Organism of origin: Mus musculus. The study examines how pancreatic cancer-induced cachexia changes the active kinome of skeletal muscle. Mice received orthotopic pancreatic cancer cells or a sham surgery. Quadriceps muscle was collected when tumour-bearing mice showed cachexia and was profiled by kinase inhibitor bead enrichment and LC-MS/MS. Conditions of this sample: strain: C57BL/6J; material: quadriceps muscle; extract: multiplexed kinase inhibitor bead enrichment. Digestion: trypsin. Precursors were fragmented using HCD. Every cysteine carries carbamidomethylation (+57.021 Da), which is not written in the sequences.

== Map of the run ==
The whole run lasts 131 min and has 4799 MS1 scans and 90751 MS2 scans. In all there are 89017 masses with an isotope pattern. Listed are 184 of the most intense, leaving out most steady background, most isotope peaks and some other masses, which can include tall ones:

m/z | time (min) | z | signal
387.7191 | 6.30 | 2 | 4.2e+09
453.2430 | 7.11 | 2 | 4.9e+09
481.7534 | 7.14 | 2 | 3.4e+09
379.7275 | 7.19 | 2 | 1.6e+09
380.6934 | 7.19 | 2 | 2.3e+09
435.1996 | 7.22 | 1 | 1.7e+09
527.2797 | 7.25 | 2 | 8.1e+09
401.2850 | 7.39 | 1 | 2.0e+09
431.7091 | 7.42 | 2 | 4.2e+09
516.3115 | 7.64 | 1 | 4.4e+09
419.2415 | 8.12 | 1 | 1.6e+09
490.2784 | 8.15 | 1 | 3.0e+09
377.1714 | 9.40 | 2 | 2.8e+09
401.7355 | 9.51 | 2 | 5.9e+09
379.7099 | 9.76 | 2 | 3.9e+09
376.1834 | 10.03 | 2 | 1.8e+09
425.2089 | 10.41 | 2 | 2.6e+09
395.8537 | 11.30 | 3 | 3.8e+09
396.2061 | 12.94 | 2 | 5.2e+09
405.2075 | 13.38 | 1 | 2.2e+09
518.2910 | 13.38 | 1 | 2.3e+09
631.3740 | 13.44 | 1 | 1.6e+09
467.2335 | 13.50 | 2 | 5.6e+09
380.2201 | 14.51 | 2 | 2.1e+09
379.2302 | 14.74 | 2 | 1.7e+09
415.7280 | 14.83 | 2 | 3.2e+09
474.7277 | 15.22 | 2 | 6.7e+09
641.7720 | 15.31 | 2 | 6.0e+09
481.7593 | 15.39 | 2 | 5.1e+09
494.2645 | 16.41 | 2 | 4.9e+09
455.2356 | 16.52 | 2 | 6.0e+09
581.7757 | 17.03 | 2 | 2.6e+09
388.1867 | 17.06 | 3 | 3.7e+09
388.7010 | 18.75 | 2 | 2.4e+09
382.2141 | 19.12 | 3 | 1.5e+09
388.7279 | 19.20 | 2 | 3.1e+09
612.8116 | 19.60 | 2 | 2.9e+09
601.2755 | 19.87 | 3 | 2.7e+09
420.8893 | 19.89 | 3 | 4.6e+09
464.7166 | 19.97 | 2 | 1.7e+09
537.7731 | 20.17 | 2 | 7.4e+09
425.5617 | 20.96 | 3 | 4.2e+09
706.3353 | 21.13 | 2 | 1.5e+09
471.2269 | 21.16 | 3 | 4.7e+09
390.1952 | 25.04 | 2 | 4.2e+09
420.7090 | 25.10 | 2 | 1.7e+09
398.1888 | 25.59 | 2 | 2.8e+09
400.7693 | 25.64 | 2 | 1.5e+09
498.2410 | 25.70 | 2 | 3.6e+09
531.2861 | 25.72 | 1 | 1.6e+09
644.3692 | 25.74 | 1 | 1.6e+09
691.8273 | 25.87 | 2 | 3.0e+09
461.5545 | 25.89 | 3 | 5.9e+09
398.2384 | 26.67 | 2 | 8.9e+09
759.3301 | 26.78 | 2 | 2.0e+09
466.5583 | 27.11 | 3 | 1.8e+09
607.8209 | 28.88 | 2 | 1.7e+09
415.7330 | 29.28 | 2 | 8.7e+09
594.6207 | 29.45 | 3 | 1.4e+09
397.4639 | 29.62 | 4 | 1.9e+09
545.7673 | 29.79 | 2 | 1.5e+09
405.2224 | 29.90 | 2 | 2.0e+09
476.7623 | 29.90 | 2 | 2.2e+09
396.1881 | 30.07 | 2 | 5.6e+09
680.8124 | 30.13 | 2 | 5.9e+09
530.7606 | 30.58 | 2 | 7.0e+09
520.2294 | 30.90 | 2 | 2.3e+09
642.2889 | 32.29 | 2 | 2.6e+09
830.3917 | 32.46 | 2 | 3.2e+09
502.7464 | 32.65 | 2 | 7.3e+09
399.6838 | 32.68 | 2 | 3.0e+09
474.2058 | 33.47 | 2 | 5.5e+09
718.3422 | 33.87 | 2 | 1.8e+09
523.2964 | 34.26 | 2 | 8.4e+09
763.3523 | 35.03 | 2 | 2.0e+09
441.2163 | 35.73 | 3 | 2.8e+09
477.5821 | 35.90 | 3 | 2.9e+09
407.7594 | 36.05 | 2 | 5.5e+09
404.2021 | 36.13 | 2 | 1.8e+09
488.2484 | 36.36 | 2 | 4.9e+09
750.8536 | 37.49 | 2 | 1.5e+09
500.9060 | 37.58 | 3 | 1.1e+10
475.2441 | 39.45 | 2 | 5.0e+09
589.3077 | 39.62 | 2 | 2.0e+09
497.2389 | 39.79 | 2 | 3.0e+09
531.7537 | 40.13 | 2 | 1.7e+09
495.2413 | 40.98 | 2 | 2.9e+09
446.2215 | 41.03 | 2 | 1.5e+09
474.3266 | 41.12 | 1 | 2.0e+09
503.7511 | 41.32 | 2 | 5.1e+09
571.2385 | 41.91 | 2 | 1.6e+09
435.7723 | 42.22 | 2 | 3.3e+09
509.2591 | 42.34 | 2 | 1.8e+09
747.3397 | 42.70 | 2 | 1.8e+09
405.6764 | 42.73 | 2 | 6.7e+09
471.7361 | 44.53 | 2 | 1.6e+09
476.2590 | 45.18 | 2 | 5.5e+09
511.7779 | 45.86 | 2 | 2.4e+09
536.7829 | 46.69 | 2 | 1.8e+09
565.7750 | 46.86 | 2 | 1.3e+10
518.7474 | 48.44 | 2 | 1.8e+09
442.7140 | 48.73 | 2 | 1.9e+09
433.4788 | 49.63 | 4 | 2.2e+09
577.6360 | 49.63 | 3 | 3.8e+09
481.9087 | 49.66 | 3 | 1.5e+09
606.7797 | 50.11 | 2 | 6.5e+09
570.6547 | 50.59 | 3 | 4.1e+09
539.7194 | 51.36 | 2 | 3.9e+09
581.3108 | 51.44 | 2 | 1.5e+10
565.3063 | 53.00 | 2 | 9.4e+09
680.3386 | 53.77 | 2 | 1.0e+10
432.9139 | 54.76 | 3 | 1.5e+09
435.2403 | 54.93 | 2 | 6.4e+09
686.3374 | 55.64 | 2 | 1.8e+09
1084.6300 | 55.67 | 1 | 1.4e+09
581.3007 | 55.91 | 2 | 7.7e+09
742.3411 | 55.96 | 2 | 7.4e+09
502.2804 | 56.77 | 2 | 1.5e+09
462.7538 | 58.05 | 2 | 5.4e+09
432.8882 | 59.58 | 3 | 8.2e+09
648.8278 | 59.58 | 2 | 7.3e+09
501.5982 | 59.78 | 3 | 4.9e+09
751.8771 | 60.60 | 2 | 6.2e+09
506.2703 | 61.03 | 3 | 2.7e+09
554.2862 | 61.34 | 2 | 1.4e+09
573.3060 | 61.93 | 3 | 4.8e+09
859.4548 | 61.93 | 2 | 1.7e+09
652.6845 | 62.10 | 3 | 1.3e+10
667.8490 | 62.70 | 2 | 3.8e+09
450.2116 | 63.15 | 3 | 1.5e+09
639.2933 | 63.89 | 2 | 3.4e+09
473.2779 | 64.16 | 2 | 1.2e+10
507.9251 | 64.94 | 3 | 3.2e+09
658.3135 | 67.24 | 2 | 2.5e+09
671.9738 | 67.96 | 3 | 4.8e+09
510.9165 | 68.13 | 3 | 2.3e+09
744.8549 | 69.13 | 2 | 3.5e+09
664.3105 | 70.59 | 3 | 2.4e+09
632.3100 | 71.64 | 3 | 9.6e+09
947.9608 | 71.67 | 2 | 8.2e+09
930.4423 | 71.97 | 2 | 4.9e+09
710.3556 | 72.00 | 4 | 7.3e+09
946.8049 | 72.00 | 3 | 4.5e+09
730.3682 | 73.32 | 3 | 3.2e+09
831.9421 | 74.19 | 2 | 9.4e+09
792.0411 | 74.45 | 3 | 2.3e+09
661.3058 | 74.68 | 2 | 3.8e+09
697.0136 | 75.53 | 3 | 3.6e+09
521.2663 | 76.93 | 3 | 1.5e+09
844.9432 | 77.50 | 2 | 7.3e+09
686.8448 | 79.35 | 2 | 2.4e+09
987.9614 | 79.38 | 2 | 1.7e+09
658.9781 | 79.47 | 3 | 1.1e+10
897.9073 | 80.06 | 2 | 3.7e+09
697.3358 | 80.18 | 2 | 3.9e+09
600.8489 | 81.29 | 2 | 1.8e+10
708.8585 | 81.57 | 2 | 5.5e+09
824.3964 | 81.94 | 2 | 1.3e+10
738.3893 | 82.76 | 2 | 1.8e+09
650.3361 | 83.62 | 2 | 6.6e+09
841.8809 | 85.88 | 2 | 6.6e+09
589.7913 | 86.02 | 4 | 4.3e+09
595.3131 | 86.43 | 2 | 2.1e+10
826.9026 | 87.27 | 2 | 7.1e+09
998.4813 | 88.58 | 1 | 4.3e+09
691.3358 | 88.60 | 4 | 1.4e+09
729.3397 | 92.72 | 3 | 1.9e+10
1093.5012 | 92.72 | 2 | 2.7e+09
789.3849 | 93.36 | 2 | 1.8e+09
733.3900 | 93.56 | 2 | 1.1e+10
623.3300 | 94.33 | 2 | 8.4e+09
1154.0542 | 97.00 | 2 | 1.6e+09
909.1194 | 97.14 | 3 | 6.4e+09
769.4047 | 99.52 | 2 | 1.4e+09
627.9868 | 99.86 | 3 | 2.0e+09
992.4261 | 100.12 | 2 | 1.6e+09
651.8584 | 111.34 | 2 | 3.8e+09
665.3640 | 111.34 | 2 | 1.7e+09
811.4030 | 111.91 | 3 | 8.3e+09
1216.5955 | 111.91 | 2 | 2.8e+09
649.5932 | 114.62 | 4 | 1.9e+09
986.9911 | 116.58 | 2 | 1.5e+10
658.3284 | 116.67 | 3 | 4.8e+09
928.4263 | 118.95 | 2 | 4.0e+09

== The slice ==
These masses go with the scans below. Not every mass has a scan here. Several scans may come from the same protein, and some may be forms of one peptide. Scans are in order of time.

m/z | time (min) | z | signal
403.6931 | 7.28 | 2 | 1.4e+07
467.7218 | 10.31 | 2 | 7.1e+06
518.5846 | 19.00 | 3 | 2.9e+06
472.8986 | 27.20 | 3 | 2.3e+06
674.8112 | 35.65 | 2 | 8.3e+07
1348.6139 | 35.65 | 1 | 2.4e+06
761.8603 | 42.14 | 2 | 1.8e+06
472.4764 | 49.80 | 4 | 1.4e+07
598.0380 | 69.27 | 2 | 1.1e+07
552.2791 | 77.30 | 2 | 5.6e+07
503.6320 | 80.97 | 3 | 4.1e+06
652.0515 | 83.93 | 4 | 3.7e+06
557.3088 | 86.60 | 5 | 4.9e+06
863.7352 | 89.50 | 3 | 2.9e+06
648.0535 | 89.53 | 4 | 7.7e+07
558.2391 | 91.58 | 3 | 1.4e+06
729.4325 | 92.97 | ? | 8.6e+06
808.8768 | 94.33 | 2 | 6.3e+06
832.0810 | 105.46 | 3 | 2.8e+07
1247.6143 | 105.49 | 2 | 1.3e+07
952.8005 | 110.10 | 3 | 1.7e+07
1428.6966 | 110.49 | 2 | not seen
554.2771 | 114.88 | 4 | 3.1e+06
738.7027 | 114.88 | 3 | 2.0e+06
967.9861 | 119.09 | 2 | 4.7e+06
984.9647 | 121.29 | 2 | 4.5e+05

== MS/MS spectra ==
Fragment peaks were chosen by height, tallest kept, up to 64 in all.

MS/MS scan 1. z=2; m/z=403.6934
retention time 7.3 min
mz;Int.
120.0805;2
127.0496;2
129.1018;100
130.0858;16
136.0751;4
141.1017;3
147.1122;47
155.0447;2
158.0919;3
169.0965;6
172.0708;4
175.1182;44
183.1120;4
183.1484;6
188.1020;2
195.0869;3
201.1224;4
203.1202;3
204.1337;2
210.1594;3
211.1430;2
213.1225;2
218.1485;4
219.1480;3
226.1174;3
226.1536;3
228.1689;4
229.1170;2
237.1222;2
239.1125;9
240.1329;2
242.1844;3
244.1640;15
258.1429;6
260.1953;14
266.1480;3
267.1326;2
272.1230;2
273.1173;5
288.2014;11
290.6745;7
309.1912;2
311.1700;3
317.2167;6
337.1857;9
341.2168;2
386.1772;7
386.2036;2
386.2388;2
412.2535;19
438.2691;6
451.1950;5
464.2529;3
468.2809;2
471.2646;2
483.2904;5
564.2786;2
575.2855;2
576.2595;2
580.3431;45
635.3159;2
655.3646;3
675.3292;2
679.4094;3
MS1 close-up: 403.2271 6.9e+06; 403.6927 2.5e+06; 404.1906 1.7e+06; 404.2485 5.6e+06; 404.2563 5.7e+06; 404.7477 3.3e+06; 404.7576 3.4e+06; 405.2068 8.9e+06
Candidate peptides:
1. GNAICSGK (65%)
2. something unlisted (35%)
Peaks accounted for: 147.1122 -> y1+, 204.1337 -> y2+, 451.1950 -> y4+, 564.2786 -> y5+, 635.3159 -> y6+, 172.0708 -> b2+, 129.1018 -> y1-H2O+, 130.0858 -> y1-NH3+, 155.0447 -> b2-NH3+

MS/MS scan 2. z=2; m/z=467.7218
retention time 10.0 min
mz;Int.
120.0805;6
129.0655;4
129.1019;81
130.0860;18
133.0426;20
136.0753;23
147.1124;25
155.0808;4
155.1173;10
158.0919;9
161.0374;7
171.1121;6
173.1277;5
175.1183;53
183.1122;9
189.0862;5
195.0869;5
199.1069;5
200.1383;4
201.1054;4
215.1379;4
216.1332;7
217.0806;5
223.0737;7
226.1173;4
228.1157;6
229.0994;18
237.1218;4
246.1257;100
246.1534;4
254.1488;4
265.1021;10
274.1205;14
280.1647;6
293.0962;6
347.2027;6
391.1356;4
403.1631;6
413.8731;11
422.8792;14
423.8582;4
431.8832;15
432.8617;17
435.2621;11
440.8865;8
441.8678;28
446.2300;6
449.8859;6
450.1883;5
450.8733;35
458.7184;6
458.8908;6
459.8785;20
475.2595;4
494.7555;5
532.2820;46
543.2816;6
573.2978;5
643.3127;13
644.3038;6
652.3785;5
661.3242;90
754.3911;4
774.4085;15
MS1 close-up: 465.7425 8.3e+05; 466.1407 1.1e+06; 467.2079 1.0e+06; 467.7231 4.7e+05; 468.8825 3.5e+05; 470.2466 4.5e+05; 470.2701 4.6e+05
Candidate peptides:
1. CLEGQTAR (99%)
Peaks accounted for: 175.1183 -> y1+, 246.1534 -> y2+, 347.2027 -> y3+, 475.2595 -> y4+, 532.2820 -> y5+, 661.3242 -> y6+, 774.4085 -> y7+, 274.1205 -> b2+, 403.1631 -> b3+, 158.0919 -> y1-NH3+, 643.3127 -> y6-H2O+, 644.3038 -> y6-NH3+, 133.0426 -> a1+, 246.1257 -> a2+, 458.7184 -> precursor-H2O++

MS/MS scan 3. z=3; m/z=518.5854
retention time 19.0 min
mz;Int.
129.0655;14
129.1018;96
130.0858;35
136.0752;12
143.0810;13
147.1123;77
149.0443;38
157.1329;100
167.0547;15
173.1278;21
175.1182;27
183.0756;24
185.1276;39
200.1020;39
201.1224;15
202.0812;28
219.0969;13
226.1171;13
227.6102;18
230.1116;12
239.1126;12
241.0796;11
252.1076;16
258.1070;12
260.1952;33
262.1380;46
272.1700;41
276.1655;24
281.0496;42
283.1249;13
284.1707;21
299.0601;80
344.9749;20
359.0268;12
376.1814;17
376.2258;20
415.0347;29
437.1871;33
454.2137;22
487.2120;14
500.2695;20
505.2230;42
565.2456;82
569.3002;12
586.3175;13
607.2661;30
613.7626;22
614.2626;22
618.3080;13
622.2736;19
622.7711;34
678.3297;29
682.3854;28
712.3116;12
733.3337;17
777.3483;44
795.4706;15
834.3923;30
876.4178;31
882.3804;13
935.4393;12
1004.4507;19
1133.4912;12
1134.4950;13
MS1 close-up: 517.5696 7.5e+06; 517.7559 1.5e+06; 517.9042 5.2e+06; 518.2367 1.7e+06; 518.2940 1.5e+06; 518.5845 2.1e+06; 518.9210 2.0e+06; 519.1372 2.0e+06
Candidate peptides:
1. HNGQQIVNDYTHK (99%)
Peaks accounted for: 147.1123 -> y1+, 284.1707 -> y2+, 777.3483 -> y6+, 876.4178 -> y7+, 252.1076 -> b2+, 437.1871 -> b4+, 219.0969 -> b4++, 565.2456 -> b5+, 283.1249 -> b5++, 678.3297 -> b6+, 129.1018 -> y1-H2O+, 130.0858 -> y1-NH3+, 136.0752 -> immonium Y

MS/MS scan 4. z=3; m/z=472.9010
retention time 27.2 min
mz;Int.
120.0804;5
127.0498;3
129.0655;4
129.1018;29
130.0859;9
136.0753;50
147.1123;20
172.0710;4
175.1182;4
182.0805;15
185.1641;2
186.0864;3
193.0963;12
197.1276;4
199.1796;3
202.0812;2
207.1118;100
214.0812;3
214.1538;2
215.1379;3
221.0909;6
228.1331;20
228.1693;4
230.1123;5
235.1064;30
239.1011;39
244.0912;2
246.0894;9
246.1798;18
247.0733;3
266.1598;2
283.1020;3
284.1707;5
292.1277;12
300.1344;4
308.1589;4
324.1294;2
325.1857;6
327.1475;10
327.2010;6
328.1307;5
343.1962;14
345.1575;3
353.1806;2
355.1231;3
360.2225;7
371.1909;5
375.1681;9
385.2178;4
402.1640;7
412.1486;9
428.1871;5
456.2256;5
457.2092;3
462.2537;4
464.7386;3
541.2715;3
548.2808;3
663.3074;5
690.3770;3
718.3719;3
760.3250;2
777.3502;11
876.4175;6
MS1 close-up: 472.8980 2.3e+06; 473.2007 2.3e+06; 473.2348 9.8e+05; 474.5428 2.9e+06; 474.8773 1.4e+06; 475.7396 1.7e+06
Relative to scan 3, this peptide measures about 137.05 Da lighter. The peaks in common include that scan's y1+, y2+, y6+ and y7+. Shifted by that mass: that scan's b5+ to 428.1871 (b4+ here), b6+ to 541.2715 (b5+ here).
Candidate peptides:
1. NGQQIVNDYTHK (99%)
Peaks accounted for: 147.1123 -> y1+, 284.1707 -> y2+, 385.2178 -> y3+, 548.2808 -> y4+, 663.3074 -> y5+, 777.3502 -> y6+, 876.4175 -> y7+, 172.0710 -> b2+, 428.1871 -> b4+, 541.2715 -> b5+, 129.1018 -> y1-H2O+, 130.0859 -> y1-NH3+, 266.1598 -> y2-H2O+, 760.3250 -> y6-NH3+, 283.1020 -> b3-NH3+, 327.2010 -> int(IVN), 136.0753 -> immonium Y

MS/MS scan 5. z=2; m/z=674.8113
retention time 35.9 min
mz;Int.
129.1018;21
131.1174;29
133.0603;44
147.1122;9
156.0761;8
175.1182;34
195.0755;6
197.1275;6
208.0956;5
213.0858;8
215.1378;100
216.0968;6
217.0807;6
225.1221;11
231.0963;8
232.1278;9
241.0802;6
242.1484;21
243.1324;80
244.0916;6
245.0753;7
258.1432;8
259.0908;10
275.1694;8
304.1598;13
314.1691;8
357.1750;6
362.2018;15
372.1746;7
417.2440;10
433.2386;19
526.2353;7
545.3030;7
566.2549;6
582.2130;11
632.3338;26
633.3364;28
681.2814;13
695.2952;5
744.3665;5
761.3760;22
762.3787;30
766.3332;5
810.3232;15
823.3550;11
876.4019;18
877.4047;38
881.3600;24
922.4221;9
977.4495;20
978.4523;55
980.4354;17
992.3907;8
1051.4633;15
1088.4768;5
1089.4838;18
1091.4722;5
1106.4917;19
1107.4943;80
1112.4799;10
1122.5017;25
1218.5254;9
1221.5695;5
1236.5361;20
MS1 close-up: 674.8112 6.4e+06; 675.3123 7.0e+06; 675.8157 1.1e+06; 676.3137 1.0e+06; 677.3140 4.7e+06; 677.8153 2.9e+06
Candidate peptides:
1. LEETDESQLER (99%)
Peaks accounted for: 175.1182 -> y1+, 304.1598 -> y2+, 417.2440 -> y3+, 545.3030 -> y4+, 632.3338 -> y5+, 761.3760 -> y6+, 876.4019 -> y7+, 977.4495 -> y8+, 1106.4917 -> y9+, 243.1324 -> b2+, 372.1746 -> b3+, 1088.4768 -> y9-H2O+, 225.1221 -> b2-H2O+, 215.1378 -> a2+

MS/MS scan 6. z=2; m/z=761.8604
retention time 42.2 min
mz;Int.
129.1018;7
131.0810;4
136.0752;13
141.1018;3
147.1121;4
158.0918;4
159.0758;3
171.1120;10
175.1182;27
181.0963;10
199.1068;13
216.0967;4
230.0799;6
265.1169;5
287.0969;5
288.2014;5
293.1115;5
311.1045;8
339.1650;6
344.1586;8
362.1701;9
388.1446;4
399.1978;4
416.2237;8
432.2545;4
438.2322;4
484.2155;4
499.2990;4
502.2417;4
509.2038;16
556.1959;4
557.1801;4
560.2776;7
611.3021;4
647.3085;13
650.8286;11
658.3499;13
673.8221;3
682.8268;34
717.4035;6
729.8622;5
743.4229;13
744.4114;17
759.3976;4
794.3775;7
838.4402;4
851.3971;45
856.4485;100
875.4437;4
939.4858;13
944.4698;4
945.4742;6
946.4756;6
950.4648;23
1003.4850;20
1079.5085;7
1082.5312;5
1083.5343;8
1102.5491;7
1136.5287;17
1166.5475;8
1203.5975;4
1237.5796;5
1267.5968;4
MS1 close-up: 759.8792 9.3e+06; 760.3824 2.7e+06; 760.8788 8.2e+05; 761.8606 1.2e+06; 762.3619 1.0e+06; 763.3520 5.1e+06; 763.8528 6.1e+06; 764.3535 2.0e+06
Candidate peptides:
1. SAPTYM[+15.9949]PTPEAVSR (99%)
Peaks accounted for: 175.1182 -> y1+, 432.2545 -> y4+, 658.3499 -> y6+, 759.3976 -> y7+, 856.4485 -> y8+, 1003.4850 -> y9+, 502.2417 -> y9++, 1166.5475 -> y10+, 1267.5968 -> y11+, 682.8268 -> y12++, 159.0758 -> b2+, 158.0918 -> y1-NH3+, 838.4402 -> y8-H2O+, 939.4858 -> y9-CH4SO+, 1102.5491 -> y10-CH4SO+, 1203.5975 -> y11-CH4SO+, 650.8286 -> y12-CH4SO++, 673.8221 -> y12-H2O++, 339.1650 -> b4-H2O+, 131.0810 -> a2+, 729.8622 -> precursor-CH4SO++, 344.1586 -> int(PTY-H2O), 362.1701 -> int(PTY), 509.2038 -> int(PTYM[+15.9949]), 136.0752 -> immonium Y

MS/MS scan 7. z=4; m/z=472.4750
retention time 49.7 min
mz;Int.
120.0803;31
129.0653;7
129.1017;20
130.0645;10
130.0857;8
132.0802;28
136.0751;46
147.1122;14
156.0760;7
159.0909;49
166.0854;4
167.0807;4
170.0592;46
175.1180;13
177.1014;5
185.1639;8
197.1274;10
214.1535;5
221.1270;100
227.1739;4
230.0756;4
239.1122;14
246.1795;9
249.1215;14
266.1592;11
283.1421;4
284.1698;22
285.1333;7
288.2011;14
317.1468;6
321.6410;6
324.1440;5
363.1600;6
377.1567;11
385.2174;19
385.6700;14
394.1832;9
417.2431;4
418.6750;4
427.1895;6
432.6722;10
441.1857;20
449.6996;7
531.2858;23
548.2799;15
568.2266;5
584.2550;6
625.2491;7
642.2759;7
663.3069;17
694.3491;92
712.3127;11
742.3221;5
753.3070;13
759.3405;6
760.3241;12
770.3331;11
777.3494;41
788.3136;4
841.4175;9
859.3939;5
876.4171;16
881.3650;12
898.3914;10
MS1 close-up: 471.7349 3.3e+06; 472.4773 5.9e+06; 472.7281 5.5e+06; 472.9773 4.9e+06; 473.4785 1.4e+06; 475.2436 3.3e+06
Against scan 3, the neutral mass is about 333.14 Da heavier. Recurring here: scan 3's y1+, y2+, y6+ and y7+. Moved by the same mass, divided by the ion's charge: that scan's b4+ to 770.3331 (b6+ here), b4++ to 385.6700 (b6++ here), b5+ to 898.3914 (b7+ here), b5++ to 449.6996 (b7++ here).
Candidate peptides:
1. WFHNGQQIVNDYTHK (99%)
Peaks accounted for: 147.1122 -> y1+, 284.1698 -> y2+, 385.2174 -> y3+, 548.2799 -> y4+, 663.3069 -> y5+, 777.3494 -> y6+, 876.4171 -> y7+, 642.2759 -> b5+, 321.6410 -> b5++, 770.3331 -> b6+, 385.6700 -> b6++, 898.3914 -> b7+, 449.6996 -> b7++, 129.1017 -> y1-H2O+, 130.0857 -> y1-NH3+, 266.1592 -> y2-H2O+, 759.3405 -> y6-H2O+, 760.3241 -> y6-NH3+, 859.3939 -> y7-NH3+, 568.2266 -> b4-NH3+, 625.2491 -> b5-NH3+, 753.3070 -> b6-NH3+, 377.1567 -> b6-NH3++, 881.3650 -> b7-NH3+, 441.1857 -> b7-NH3++, 230.0756 -> int(ND), 239.1122 -> int(TH), 285.1333 -> int(FH), 120.0803 -> immonium F, 136.0751 -> immonium Y, 159.0909 -> immonium W

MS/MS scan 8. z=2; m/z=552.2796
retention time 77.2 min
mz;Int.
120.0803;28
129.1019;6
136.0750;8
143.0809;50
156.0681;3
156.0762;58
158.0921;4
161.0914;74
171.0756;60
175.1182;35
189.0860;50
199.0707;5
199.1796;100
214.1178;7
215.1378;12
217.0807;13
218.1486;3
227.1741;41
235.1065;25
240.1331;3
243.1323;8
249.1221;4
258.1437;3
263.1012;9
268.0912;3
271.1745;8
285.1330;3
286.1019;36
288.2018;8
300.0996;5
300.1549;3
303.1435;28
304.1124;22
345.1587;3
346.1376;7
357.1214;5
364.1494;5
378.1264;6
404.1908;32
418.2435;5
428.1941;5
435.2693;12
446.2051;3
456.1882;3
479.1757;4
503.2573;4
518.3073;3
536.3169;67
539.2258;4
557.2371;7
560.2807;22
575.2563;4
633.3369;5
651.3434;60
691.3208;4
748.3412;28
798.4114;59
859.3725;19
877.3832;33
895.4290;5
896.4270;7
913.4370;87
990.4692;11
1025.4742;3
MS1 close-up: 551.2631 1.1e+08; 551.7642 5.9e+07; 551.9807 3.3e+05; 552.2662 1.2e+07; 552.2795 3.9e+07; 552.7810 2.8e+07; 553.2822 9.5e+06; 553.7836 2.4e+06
Candidate peptides:
1. ILEGMGVTFH (99%)
Peaks accounted for: 156.0762 -> y1+, 303.1435 -> y2+, 404.1908 -> y3+, 503.2573 -> y4+, 560.2807 -> y5+, 691.3208 -> y6+, 748.3412 -> y7+, 877.3832 -> y8+, 990.4692 -> y9+, 227.1741 -> b2+, 285.1330 -> y2-H2O+, 859.3725 -> y8-H2O+, 199.1796 -> a2+, 240.1331 -> int(GVT-H2O), 258.1437 -> int(GVT), 300.1549 -> int(LEG), 345.1587 -> int(GMGV), 120.0803 -> immonium F

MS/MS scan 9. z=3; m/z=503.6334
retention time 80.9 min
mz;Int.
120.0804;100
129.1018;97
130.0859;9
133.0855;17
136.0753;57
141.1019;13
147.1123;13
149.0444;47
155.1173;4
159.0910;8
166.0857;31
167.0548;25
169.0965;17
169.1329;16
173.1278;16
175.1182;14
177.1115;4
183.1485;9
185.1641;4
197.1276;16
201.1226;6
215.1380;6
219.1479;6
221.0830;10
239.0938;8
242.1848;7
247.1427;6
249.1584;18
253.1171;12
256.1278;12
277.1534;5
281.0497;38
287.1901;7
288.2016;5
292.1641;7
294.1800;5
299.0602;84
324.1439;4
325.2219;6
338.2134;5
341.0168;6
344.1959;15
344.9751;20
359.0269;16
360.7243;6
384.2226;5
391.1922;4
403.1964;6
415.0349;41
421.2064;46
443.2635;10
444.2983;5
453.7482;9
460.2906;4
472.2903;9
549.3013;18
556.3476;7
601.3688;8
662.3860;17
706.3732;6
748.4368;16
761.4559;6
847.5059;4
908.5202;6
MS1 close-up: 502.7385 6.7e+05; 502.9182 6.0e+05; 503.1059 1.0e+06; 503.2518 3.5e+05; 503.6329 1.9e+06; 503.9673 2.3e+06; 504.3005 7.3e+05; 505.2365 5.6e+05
Candidate peptides:
1. LYKPVFVLKPASF (99%)
Peaks accounted for: 166.0857 -> y1+, 253.1171 -> y2+, 421.2064 -> y4+, 549.3013 -> y5+, 662.3860 -> y6+, 761.4559 -> y7+, 908.5202 -> y8+, 277.1534 -> b2+, 601.3688 -> b5+, 748.4368 -> b6+, 847.5059 -> b7+, 403.1964 -> y4-H2O+, 249.1584 -> a2+, 256.1278 -> int(PAS), 325.2219 -> int(KPV), 344.1959 -> int(PVF), 384.2226 -> int(KPAS), 443.2635 -> int(PVFV), 472.2903 -> int(KPVF), 556.3476 -> int(PVFVL), 120.0804 -> immonium F, 136.0753 -> immonium Y

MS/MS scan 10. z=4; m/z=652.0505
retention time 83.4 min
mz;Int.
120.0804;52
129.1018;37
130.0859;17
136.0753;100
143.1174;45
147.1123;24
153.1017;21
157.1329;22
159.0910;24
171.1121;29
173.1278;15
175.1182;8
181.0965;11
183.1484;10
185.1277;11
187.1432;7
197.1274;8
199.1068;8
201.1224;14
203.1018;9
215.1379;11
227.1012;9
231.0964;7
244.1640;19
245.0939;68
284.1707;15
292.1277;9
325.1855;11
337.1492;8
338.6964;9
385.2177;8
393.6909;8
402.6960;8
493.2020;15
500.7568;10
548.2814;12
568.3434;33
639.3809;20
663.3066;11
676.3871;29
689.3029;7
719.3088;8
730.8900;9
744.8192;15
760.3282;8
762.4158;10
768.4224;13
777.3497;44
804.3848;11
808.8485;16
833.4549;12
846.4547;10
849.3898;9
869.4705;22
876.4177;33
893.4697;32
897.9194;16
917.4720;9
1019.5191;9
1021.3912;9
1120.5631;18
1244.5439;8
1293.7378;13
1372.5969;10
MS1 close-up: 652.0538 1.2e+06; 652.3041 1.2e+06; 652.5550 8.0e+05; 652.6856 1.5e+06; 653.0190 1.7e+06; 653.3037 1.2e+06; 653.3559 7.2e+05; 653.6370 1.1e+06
Relative to scan 7, this peptide measures about 718.30 Da heavier. Recurring here: scan 7's y1+, y2+, y3+, y4+, y5+, y6+ and y7+. Shifted by that mass, divided by the ion's charge: scan 7's b6++ to 744.8192 (b12++ here), b7++ to 808.8485 (b13++ here).
Candidate peptides:
1. PM[+15.9949]PETFWFHNGQQIVNDYTHK (55%)
2. P[+15.9949]MPETFWFHNGQQIVNDYTHK (40%)
Peaks accounted for under the best match: 147.1123 -> y1+, 284.1707 -> y2+, 385.2177 -> y3+, 548.2814 -> y4+, 663.3066 -> y5+, 777.3497 -> y6+, 876.4177 -> y7+, 245.0939 -> b2+, 719.3088 -> b6+, 744.8192 -> b12++, 808.8485 -> b13++, 129.1018 -> y1-H2O+, 130.0859 -> y1-NH3+, 760.3282 -> y6-NH3+, 181.0965 -> b2-CH4SO+, 120.0804 -> immonium F, 136.0753 -> immonium Y, 159.0910 -> immonium W

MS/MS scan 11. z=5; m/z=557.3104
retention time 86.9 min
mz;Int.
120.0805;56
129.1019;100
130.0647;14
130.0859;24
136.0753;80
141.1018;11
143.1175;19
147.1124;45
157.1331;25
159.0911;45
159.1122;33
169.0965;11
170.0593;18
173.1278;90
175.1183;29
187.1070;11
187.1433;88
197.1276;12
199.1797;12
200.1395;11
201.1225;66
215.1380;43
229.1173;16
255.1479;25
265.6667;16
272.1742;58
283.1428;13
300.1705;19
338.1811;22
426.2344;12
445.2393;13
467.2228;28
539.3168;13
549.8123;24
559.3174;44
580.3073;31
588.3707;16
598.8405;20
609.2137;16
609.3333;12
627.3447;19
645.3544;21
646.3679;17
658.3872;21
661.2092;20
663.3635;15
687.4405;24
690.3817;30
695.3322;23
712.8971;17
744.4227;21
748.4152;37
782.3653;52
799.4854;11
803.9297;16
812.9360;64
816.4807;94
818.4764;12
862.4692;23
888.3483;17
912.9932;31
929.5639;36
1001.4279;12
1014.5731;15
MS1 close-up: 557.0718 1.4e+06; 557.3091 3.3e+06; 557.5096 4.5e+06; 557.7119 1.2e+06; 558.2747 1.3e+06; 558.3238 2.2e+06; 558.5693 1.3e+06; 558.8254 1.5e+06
Candidate peptides:
1. AGKSTISVTLTVEAVEHQIKPAFVEK (99%)
Peaks accounted for: 147.1124 -> y1+, 690.3817 -> y6+, 818.4764 -> y7+, 598.8405 -> y10++, 663.3635 -> y11++, 712.8971 -> y12++, 748.4152 -> y13++, 812.9360 -> y14++, 912.9932 -> y16++, 445.2393 -> b5+, 645.3544 -> b7+, 744.4227 -> b8+, 862.4692 -> b17++, 129.1019 -> y1-H2O+, 130.0859 -> y1-NH3+, 803.9297 -> y14-H2O++, 120.0805 -> b3-H2O++, 627.3447 -> b7-H2O+

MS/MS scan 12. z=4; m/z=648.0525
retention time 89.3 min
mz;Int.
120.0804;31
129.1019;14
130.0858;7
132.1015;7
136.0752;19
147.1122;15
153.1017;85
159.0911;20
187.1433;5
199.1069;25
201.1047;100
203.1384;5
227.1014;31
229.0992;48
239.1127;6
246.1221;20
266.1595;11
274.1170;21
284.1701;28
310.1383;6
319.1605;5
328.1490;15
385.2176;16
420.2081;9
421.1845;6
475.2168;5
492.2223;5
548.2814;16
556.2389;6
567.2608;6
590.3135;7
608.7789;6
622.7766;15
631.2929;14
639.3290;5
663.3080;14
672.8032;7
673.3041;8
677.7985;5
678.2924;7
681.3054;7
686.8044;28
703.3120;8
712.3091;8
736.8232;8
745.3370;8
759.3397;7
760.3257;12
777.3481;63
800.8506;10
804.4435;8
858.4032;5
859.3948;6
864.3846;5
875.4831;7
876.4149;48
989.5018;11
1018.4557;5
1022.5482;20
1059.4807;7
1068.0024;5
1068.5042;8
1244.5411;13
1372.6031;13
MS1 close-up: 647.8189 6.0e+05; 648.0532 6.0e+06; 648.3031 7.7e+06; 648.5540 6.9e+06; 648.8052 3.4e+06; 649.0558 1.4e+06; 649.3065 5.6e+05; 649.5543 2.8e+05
Compared with scan 7, this peptide measures about 702.31 Da heavier. Shared peaks include that scan's y1+, y2+, y3+, y4+, y5+, y6+ and y7+. Shifted by that mass, divided by the ion's charge: scan 7's b6++ to 736.8232 (b12++ here), b7++ to 800.8506 (b13++ here).
Candidate peptides:
1. PMPETFWFHNGQQIVNDYTHK (99%)
Peaks accounted for: 147.1122 -> y1+, 284.1701 -> y2+, 385.2176 -> y3+, 548.2814 -> y4+, 663.3080 -> y5+, 777.3481 -> y6+, 876.4149 -> y7+, 989.5018 -> y8+, 1068.0024 -> y17++, 229.0992 -> b2+, 556.2389 -> b5+, 703.3120 -> b6+, 736.8232 -> b12++, 800.8506 -> b13++, 129.1019 -> y1-H2O+, 130.0858 -> y1-NH3+, 266.1595 -> y2-H2O+, 759.3397 -> y6-H2O+, 760.3257 -> y6-NH3+, 858.4032 -> y7-H2O+, 859.3948 -> y7-NH3+, 1059.4807 -> y17-NH3++, 1018.4557 -> b8-H2O+, 201.1047 -> a2+, 199.1069 -> int(PE-CO), 227.1014 -> int(PE), 239.1127 -> int(TH), 310.1383 -> int(PET-H2O), 328.1490 -> int(PET), 475.2168 -> int(PETF), 120.0804 -> immonium F, 136.0752 -> immonium Y, 159.0911 -> immonium W, 1068.5042 -> y17++ isotope

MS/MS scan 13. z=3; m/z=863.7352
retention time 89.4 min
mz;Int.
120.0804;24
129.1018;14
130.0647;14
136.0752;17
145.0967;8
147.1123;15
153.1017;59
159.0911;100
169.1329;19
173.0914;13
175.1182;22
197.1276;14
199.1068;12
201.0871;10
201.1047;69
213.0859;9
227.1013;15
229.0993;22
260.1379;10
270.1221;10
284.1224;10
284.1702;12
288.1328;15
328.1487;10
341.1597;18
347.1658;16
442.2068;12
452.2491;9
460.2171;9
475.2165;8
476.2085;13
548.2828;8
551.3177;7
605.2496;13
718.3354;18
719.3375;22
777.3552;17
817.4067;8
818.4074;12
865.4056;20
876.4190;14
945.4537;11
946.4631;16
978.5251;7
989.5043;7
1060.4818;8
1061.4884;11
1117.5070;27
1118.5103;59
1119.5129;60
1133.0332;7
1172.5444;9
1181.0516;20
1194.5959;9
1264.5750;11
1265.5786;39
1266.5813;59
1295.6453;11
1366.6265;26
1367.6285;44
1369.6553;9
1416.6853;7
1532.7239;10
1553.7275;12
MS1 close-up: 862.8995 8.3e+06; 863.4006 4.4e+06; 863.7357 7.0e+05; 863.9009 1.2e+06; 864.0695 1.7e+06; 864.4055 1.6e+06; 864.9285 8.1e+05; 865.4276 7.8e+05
The same neutral mass as scan 12, in a different charge state and at about the same time. Recurring here: that scan's b2+, y1+, y2+, y4+, y6+, y7+ and y8+.
Candidate peptides:
1. PMPETFWFHNGQQIVNDYTHK (90%)
Peaks accounted for: 147.1123 -> y1+, 284.1702 -> y2+, 548.2828 -> y4+, 777.3552 -> y6+, 876.4190 -> y7+, 989.5043 -> y8+, 1416.6853 -> y12+, 1553.7275 -> y13+, 1181.0516 -> y19++, 229.0993 -> b2+, 129.1018 -> y1-H2O+, 1172.5444 -> y19-NH3++, 201.1047 -> a2+, 328.1487 -> int(PET), 475.2165 -> int(PETF), 120.0804 -> immonium F, 136.0752 -> immonium Y, 159.0911 -> immonium W

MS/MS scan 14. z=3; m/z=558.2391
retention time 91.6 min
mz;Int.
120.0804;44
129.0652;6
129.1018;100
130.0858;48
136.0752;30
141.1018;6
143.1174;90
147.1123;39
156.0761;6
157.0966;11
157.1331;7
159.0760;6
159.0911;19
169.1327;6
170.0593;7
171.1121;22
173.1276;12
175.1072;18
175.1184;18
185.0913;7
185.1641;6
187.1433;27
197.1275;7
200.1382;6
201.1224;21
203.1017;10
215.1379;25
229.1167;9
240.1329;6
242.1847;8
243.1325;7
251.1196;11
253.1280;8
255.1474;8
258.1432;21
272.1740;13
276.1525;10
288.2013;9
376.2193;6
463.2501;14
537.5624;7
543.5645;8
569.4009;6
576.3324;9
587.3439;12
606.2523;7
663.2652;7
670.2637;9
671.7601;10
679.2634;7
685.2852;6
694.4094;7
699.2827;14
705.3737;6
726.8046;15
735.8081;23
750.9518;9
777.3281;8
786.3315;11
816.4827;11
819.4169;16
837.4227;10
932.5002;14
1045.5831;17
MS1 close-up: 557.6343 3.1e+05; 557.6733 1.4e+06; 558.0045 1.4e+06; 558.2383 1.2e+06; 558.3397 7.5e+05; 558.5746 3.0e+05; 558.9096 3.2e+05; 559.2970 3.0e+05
Candidate peptides:
1. TTLEELLEEDGEEK with a calcium ion in place of two protons (+37.947 Da) (unlocalised) (40%)
2. something unlisted (60%)
Peaks accounted for: 147.1123 -> y1+, 276.1525 -> y2+, 679.2634 -> y11++, 735.8081 -> y12++, 786.3315 -> y13++, 203.1017 -> b2+, 129.1018 -> y1-H2O+, 130.0858 -> y1-NH3+, 258.1432 -> y2-H2O+, 670.2637 -> y11-H2O++, 726.8046 -> y12-H2O++, 777.3281 -> y13-H2O++, 185.0913 -> b2-H2O+, 175.1072 -> a2+

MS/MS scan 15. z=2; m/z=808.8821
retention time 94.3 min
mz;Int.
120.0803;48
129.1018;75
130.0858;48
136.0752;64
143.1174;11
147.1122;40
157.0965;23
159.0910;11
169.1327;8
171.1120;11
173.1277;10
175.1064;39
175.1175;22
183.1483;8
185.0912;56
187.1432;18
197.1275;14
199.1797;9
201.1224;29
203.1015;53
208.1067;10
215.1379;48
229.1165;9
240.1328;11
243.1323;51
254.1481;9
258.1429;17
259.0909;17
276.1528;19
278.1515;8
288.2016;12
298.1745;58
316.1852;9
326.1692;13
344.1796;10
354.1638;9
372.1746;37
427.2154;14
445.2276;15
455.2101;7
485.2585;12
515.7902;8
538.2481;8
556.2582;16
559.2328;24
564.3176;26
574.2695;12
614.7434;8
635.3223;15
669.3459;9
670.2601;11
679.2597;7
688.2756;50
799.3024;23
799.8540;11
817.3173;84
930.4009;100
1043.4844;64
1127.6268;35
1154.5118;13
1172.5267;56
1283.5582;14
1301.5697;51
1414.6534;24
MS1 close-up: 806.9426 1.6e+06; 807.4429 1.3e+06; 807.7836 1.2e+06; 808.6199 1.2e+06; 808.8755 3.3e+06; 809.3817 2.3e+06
Candidate peptides:
1. TTLEELLEED[-18.0106]GEEK (60%)
2. TTLEELLEEDGE[-18.0106]EK (15%)
3. TTLEELLEEDGEE[-18.0106]K (10%)
4. something unlisted (15%)
Peaks accounted for under the best match: 147.1122 -> y1+, 276.1528 -> y2+, 559.2328 -> y5+, 688.2756 -> y6+, 817.3173 -> y7+, 930.4009 -> y8+, 1043.4844 -> y9+, 1172.5267 -> y10+, 1301.5697 -> y11+, 1414.6534 -> y12+, 203.1015 -> b2+, 316.1852 -> b3+, 445.2276 -> b4+, 574.2695 -> b5+, 129.1018 -> y1-H2O+, 130.0858 -> y1-NH3+, 258.1429 -> y2-H2O+, 670.2601 -> y6-H2O+, 799.3024 -> y7-H2O+, 1154.5118 -> y10-H2O+, 1283.5582 -> y11-H2O+, 185.0912 -> b2-H2O+, 298.1745 -> b3-H2O+, 427.2154 -> b4-H2O+, 556.2582 -> b5-H2O+, 669.3459 -> b6-H2O+, 175.1064 -> a2+, 187.1432 -> int(TL-CO), 197.1275 -> int(TL-H2O), 215.1379 -> int(TL), 243.1323 -> int(LE), 259.0909 -> int(EE), 326.1692 -> int(TLE-H2O), 344.1796 -> int(TLE), 354.1638 -> int(LEE-H2O), 372.1746 -> int(LEE), 485.2585 -> int(LEEL)

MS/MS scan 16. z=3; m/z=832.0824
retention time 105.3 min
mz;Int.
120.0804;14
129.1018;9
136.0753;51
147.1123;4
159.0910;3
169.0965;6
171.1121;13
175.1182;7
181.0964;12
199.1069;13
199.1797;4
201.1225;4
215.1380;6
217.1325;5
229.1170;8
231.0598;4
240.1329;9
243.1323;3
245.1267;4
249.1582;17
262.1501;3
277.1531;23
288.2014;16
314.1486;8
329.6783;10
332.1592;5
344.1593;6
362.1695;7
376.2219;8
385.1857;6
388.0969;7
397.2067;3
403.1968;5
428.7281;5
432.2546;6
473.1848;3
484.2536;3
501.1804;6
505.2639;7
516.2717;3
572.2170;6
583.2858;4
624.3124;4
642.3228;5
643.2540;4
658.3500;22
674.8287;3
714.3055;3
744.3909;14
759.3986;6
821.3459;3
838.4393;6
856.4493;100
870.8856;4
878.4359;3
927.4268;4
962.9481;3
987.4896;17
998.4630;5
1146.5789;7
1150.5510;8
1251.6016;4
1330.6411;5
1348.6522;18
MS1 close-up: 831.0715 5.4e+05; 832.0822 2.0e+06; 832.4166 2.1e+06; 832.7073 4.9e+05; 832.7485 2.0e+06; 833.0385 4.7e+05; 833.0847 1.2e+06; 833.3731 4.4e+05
Against scan 6, the neutral mass is about 971.52 Da heavier. The peaks in common include that scan's y1+, y4+, y6+, y7+ and y8+.
Candidate peptides:
1. LYVEPAAPFSAPTYMPTPEAVSR (99%)
Peaks accounted for: 175.1182 -> y1+, 262.1501 -> y2+, 432.2546 -> y4+, 658.3500 -> y6+, 329.6783 -> y6++, 759.3986 -> y7+, 856.4493 -> y8+, 428.7281 -> y8++, 987.4896 -> y9+, 1150.5510 -> y10+, 1251.6016 -> y11+, 1348.6522 -> y12+, 674.8287 -> y12++, 277.1531 -> b2+, 376.2219 -> b3+, 505.2639 -> b4+, 744.3909 -> b7+, 1146.5789 -> b11+, 245.1267 -> y2-NH3+, 838.4393 -> y8-H2O+, 1330.6411 -> y12-H2O+, 249.1582 -> a2+, 169.0965 -> int(PA), 171.1121 -> int(AV), 181.0964 -> int(PT-H2O), 199.1069 -> int(PT), 201.1225 -> int(VE-CO), 229.1170 -> int(VE), 240.1329 -> int(PAA), 314.1486 -> int(PFS-H2O), 332.1592 -> int(PFS), 344.1593 -> int(PTY-H2O), 362.1695 -> int(PTY), 397.2067 -> int(VEPA), 403.1968 -> int(APFS), 484.2536 -> int(PAAPF), 120.0804 -> immonium F, 136.0753 -> immonium Y

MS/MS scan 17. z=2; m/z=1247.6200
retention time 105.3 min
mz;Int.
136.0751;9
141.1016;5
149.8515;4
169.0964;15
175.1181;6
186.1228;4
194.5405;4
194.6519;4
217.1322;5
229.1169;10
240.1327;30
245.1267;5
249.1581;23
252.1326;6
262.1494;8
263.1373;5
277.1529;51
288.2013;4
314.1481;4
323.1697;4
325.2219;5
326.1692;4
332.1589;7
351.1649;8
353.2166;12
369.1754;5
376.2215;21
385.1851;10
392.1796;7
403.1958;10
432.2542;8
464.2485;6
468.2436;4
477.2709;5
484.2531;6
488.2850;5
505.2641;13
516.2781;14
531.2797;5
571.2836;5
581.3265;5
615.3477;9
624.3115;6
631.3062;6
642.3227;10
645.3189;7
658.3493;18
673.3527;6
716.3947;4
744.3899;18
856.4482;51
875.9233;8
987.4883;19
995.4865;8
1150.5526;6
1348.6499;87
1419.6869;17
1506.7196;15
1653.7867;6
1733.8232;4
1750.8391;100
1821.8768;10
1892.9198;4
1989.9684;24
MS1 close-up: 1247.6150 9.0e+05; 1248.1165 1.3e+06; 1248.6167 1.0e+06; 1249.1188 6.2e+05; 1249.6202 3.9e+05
The same neutral mass as scan 16, at another charge and at about the same time. Recurring here: that scan's y1+, y2+, y4+, y6+, y8+, y9+, y10+ and y12+.
Candidate peptides:
1. LYVEPAAPFSAPTYMPTPEAVSR (99%)
Peaks accounted for: 175.1181 -> y1+, 262.1494 -> y2+, 432.2542 -> y4+, 658.3493 -> y6+, 856.4482 -> y8+, 987.4883 -> y9+, 1150.5526 -> y10+, 1348.6499 -> y12+, 1419.6869 -> y13+, 1506.7196 -> y14+, 1653.7867 -> y15+, 1750.8391 -> y16+, 875.9233 -> y16++, 1821.8768 -> y17+, 1892.9198 -> y18+, 1989.9684 -> y19+, 995.4865 -> y19++, 277.1529 -> b2+, 376.2215 -> b3+, 505.2641 -> b4+, 673.3527 -> b6+, 744.3899 -> b7+, 245.1267 -> y2-NH3+, 1733.8232 -> y16-NH3+, 249.1581 -> a2+, 477.2709 -> a4+, 716.3947 -> a7+, 141.1016 -> int(PA-CO), 169.0964 -> int(PA), 229.1169 -> int(VE), 240.1327 -> int(PAA), 263.1373 -> int(YV), 314.1481 -> int(PFS-H2O), 326.1692 -> int(VEP), 332.1589 -> int(PFS), 369.1754 -> int(EPAA), 392.1796 -> int(YVE), 403.1958 -> int(APFS), 484.2531 -> int(PAAPF), 571.2836 -> int(PAAPFS), 136.0751 -> immonium Y

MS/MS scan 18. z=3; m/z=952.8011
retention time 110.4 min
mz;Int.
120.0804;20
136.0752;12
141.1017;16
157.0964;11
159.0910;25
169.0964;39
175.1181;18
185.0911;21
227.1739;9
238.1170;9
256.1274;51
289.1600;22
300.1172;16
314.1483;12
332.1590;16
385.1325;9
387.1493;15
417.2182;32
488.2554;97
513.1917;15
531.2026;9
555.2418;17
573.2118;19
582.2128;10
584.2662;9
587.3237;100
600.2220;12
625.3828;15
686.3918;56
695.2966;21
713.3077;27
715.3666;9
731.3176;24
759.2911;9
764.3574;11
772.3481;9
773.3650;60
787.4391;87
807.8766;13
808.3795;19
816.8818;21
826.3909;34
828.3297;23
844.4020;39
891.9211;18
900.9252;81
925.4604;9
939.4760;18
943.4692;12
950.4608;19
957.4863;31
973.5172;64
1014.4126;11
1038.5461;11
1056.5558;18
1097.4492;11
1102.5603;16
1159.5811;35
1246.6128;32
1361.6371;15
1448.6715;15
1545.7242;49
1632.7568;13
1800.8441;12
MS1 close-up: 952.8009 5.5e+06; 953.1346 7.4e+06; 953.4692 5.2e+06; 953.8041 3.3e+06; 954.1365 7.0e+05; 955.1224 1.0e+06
Candidate peptides:
1. EDGTQSLIIVPASPSDSGEWTVVAQNR (99%)
Peaks accounted for: 175.1181 -> y1+, 289.1600 -> y2+, 417.2182 -> y3+, 488.2554 -> y4+, 587.3237 -> y5+, 686.3918 -> y6+, 787.4391 -> y7+, 973.5172 -> y8+, 1102.5603 -> y9+, 1159.5811 -> y10+, 1246.6128 -> y11+, 1361.6371 -> y12+, 1448.6715 -> y13+, 1545.7242 -> y14+, 773.3650 -> y14++, 1632.7568 -> y15+, 816.8818 -> y15++, 1800.8441 -> y17+, 900.9252 -> y17++, 950.4608 -> y18++, 531.2026 -> b5+, 731.3176 -> b7+, 844.4020 -> b8+, 957.4863 -> b9+, 1056.5558 -> b10+, 764.3574 -> y14-H2O++, 807.8766 -> y15-H2O++, 891.9211 -> y17-H2O++, 385.1325 -> b4-H2O+, 513.1917 -> b5-H2O+, 600.2220 -> b6-H2O+, 713.3077 -> b7-H2O+, 826.3909 -> b8-H2O+, 939.4760 -> b9-H2O+, 1038.5461 -> b10-H2O+, 141.1017 -> int(PA-CO), 157.0964 -> int(SP-CO), 169.0964 -> int(PA), 185.0911 -> int(SP), 227.1739 -> int(LI), 238.1170 -> int(PAS-H2O), 256.1274 -> int(PAS), 300.1172 -> int(PSD), 387.1493 -> int(SPSD), 555.2418 -> int(PASPSD), 573.2118 -> int(PSDSGE), 159.0910 -> immonium W, 808.3795 -> y15-H2O++ isotope

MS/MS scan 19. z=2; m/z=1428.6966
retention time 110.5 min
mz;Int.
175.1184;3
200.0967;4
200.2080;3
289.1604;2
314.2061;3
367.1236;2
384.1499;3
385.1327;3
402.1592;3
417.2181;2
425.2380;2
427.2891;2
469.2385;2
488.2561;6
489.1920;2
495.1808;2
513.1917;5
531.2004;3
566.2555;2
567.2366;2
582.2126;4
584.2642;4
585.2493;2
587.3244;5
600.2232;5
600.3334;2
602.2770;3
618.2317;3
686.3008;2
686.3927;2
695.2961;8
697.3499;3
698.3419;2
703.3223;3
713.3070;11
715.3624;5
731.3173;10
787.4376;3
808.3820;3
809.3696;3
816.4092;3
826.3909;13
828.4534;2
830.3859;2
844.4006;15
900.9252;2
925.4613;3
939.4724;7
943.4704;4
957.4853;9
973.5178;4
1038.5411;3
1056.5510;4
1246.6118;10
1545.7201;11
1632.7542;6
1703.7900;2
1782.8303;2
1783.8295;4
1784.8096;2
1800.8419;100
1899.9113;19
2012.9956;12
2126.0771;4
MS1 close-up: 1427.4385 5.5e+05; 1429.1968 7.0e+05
Same neutral mass as scan 18, at another charge and at about the same time. The peaks in common include scan 18's y6+, y7+, y8+, y11+, y14+, y15+, y17+ and y17++.
Candidate peptides:
1. EDGTQSLIIVPASPSDSGEWTVVAQNR (99%)
Peaks accounted for: 175.1184 -> y1+, 289.1604 -> y2+, 417.2181 -> y3+, 488.2561 -> y4+, 587.3244 -> y5+, 686.3927 -> y6+, 787.4376 -> y7+, 973.5178 -> y8+, 1246.6118 -> y11+, 1545.7201 -> y14+, 1632.7542 -> y15+, 1703.7900 -> y16+, 1800.8419 -> y17+, 900.9252 -> y17++, 1899.9113 -> y18+, 2012.9956 -> y19+, 2126.0771 -> y20+, 531.2004 -> b5+, 618.2317 -> b6+, 731.3173 -> b7+, 844.4006 -> b8+, 957.4853 -> b9+, 1056.5510 -> b10+, 1782.8303 -> y17-H2O+, 1783.8295 -> y17-NH3+, 385.1327 -> b4-H2O+, 513.1917 -> b5-H2O+, 600.2232 -> b6-H2O+, 713.3070 -> b7-H2O+, 826.3909 -> b8-H2O+, 939.4724 -> b9-H2O+, 1038.5411 -> b10-H2O+, 703.3223 -> a7+, 816.4092 -> a8+, 314.2061 -> int(SLI), 402.1592 -> int(DGTQ), 427.2891 -> int(SLII)

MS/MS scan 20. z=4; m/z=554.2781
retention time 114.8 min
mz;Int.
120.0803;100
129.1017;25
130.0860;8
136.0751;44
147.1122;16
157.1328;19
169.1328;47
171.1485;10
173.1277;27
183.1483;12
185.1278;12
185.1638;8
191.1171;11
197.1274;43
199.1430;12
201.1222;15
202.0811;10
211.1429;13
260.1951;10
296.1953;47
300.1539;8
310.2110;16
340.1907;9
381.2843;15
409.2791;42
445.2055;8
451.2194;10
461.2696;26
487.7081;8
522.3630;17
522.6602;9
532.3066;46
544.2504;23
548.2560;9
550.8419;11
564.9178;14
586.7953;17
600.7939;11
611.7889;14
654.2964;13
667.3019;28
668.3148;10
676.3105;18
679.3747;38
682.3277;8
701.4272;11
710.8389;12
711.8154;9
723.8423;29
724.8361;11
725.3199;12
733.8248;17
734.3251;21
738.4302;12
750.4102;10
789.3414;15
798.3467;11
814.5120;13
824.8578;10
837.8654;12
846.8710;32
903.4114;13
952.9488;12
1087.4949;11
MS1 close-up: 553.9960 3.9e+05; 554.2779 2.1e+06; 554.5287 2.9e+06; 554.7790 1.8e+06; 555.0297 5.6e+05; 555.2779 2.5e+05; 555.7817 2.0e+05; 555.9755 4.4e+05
Candidate peptides: not identified

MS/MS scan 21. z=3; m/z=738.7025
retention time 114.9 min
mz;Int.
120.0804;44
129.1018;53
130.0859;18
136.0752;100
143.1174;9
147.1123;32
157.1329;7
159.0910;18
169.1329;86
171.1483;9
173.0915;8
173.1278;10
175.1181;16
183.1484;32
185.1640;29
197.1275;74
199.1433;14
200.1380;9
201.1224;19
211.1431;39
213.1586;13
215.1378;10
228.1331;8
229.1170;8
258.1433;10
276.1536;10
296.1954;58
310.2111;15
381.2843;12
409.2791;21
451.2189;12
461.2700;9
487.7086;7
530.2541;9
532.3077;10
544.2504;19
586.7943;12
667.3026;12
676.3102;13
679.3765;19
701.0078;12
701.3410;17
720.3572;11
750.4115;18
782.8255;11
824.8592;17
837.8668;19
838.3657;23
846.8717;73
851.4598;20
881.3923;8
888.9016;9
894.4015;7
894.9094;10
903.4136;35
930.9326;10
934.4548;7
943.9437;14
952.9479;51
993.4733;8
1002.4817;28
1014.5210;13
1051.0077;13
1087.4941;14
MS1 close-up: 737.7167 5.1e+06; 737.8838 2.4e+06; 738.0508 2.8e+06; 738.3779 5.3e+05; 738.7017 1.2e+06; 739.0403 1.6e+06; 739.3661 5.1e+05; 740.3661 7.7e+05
Candidate peptides:
1. IPVVLPEDEGIYTAFASNIK with a calcium ion in place of two protons (+37.947 Da); the site is not settled (90%)
Peaks accounted for: 147.1123 -> y1+, 461.2700 -> y4+, 532.3077 -> y5+, 679.3765 -> y6+, 750.4115 -> y7+, 851.4598 -> y8+, 1014.5210 -> y9+, 846.8717 -> y15++, 903.4136 -> y16++, 952.9479 -> y17++, 1002.4817 -> y18++, 1051.0077 -> y19++, 701.0078 -> y19+++, 211.1431 -> b2+, 310.2111 -> b3+, 409.2791 -> b4+, 1087.4941 -> b10+, 129.1018 -> y1-H2O+, 130.0859 -> y1-NH3+, 258.1433 -> y5-NH3++, 837.8668 -> y15-H2O++, 838.3657 -> y15-NH3++, 894.4015 -> y16-H2O++, 943.9437 -> y17-H2O++, 993.4733 -> y18-H2O++, 183.1484 -> a2+, 381.2843 -> a4+, 169.1329 -> int(PV-CO), 171.1483 -> int(VV-CO), 173.0915 -> int(TA), 185.1640 -> int(VL-CO), 197.1275 -> int(PV), 199.1433 -> int(VV), 200.1380 -> int(NI-CO), 213.1586 -> int(VL), 228.1331 -> int(NI), 296.1954 -> int(PVV), 120.0804 -> immonium F, 136.0752 -> immonium Y, 701.3410 -> y19+++ isotope, 894.9094 -> y16-H2O++ isotope

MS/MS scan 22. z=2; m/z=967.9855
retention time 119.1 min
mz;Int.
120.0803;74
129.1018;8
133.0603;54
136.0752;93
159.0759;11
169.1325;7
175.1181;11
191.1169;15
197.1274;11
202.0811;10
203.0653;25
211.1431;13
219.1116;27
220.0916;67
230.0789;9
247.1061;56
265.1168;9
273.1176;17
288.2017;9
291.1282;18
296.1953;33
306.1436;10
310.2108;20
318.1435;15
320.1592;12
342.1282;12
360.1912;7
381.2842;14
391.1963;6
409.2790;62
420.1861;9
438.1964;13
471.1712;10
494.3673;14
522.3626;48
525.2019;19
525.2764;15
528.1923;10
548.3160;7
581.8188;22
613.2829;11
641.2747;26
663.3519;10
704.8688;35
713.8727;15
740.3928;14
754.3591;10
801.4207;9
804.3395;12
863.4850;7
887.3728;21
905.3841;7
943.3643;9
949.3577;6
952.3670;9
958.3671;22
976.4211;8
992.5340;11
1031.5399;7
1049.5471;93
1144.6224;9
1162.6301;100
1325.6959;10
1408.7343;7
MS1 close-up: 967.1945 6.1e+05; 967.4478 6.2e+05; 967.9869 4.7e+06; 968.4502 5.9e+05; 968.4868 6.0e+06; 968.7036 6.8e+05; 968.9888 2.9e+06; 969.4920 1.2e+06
Against scan 21, the neutral mass is about 279.13 Da lighter. Recurring here: scan 21's b2+, b3+ and b4+.
Candidate peptides:
1. IPVVLPEDEGIYTAFASN (99%)
Peaks accounted for: 133.0603 -> y1+, 220.0916 -> y2+, 291.1282 -> y3+, 438.1964 -> y4+, 211.1431 -> b2+, 310.2108 -> b3+, 409.2790 -> b4+, 522.3626 -> b5+, 863.4850 -> b8+, 992.5340 -> b9+, 1049.5471 -> b10+, 1162.6301 -> b11+, 1325.6959 -> b12+, 202.0811 -> y2-H2O+, 203.0653 -> y2-NH3+, 273.1176 -> y3-H2O+, 420.1861 -> y4-H2O+, 1031.5399 -> b10-H2O+, 1144.6224 -> b11-H2O+, 1408.7343 -> b13-H2O+, 381.2842 -> a4+, 494.3673 -> a5+, 159.0759 -> int(AS), 169.1325 -> int(PV-CO), 191.1169 -> int(AF-CO), 197.1274 -> int(PV), 219.1116 -> int(AF), 247.1061 -> int(YT-H2O), 265.1168 -> int(YT), 296.1953 -> int(PVV), 306.1436 -> int(FAS), 320.1592 -> int(TAF), 342.1282 -> int(PED), 391.1963 -> int(TAFA), 471.1712 -> int(PEDE), 528.1923 -> int(PEDEG), 641.2747 -> int(PEDEGI), 120.0803 -> immonium F, 136.0752 -> immonium Y

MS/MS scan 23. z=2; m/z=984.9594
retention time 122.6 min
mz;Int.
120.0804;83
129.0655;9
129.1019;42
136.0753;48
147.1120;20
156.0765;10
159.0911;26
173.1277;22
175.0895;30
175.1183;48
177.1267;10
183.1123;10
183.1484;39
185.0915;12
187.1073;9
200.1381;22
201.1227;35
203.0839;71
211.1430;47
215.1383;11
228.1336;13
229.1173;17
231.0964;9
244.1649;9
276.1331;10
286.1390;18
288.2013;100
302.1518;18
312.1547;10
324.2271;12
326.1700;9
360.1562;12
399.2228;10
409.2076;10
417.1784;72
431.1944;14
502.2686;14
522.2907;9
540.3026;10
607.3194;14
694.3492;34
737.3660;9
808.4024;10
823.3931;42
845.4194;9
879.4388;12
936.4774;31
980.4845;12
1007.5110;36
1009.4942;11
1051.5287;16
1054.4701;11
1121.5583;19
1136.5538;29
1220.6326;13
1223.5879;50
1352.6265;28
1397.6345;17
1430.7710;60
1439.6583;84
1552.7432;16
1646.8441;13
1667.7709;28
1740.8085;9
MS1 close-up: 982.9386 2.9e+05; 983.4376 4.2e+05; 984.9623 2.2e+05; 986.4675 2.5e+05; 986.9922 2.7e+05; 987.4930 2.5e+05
Candidate peptides:
1. MAVDISESEAIESGFDIR (99%)
Peaks accounted for: 175.1183 -> y1+, 288.2013 -> y2+, 607.3194 -> y5+, 694.3492 -> y6+, 823.3931 -> y7+, 936.4774 -> y8+, 1007.5110 -> y9+, 1136.5538 -> y10+, 1223.5879 -> y11+, 1352.6265 -> y12+, 1439.6583 -> y13+, 1552.7432 -> y14+, 1667.7709 -> y15+, 203.0839 -> b2+, 302.1518 -> b3+, 417.1784 -> b4+, 175.0895 -> a2+, 173.1277 -> int(IS-CO), 183.1123 -> int(IS-H2O), 201.1227 -> int(IS), 229.1173 -> int(DI), 286.1390 -> int(AVD), 399.2228 -> int(AVDI), 120.0804 -> immonium F

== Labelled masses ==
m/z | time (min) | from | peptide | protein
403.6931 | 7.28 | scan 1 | GNAICSGK (uncertain) | Ttn, if the peptide is right
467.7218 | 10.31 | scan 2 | CLEGQTAR | Ttn
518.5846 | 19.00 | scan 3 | HNGQQIVNDYTHK | Ttn
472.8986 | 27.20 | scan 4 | NGQQIVNDYTHK | Ttn
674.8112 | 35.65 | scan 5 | LEETDESQLER | Ttn
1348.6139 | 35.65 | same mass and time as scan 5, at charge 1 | LEETDESQLER | Ttn
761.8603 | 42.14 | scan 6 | SAPTYM[+15.9949]PTPEAVSR | Ttn
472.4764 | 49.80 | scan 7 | WFHNGQQIVNDYTHK | Ttn
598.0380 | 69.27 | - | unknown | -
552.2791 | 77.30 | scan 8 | ILEGMGVTFH | Ttn
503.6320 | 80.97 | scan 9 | LYKPVFVLKPASF | Ttn
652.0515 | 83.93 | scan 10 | PM[+15.9949]PETFWFHNGQQIVNDYTHK (site uncertain) | Ttn
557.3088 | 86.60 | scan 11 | AGKSTISVTLTVEAVEHQIKPAFVEK | Ttn
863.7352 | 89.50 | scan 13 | PMPETFWFHNGQQIVNDYTHK | Ttn
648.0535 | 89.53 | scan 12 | PMPETFWFHNGQQIVNDYTHK | Ttn
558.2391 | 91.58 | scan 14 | TTLEELLEEDGEEK + a calcium ion in place of two protons (+37.947 Da) (site open) (only a guess) | Ttn, if the peptide is right
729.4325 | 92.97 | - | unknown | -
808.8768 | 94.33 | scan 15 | TTLEELLEED[-18.0106]GEEK (site uncertain) | Ttn
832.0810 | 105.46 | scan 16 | LYVEPAAPFSAPTYMPTPEAVSR | Ttn
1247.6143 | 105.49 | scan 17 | LYVEPAAPFSAPTYMPTPEAVSR | Ttn
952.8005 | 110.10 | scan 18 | EDGTQSLIIVPASPSDSGEWTVVAQNR | Ttn
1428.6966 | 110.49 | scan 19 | EDGTQSLIIVPASPSDSGEWTVVAQNR | Ttn
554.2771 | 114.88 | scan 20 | unknown | -
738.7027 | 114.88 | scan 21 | IPVVLPEDEGIYTAFASNIK and a calcium ion in place of two protons (+37.947 Da), position not fixed by the fragments | Ttn
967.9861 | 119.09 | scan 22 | IPVVLPEDEGIYTAFASN | Ttn
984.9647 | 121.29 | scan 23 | MAVDISESEAIESGFDIR | Ttn

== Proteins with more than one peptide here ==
- Scans 2, 3, 4, 5, 6, 7, 8, 9, 10, 11, 12, 13, 15, 16, 17, 18, 19, 21, 22 and 23: 16 peptides of Titin (Ttn, A2ASS6). These scans cover residues 1267-1298, 1304-1313, 1353-1372, 1381-1403, 1449-1472, 1474-1481, 1490-1510 and 1515-1567 of its 35213 residues. Scans 1 and 14 may belong here too.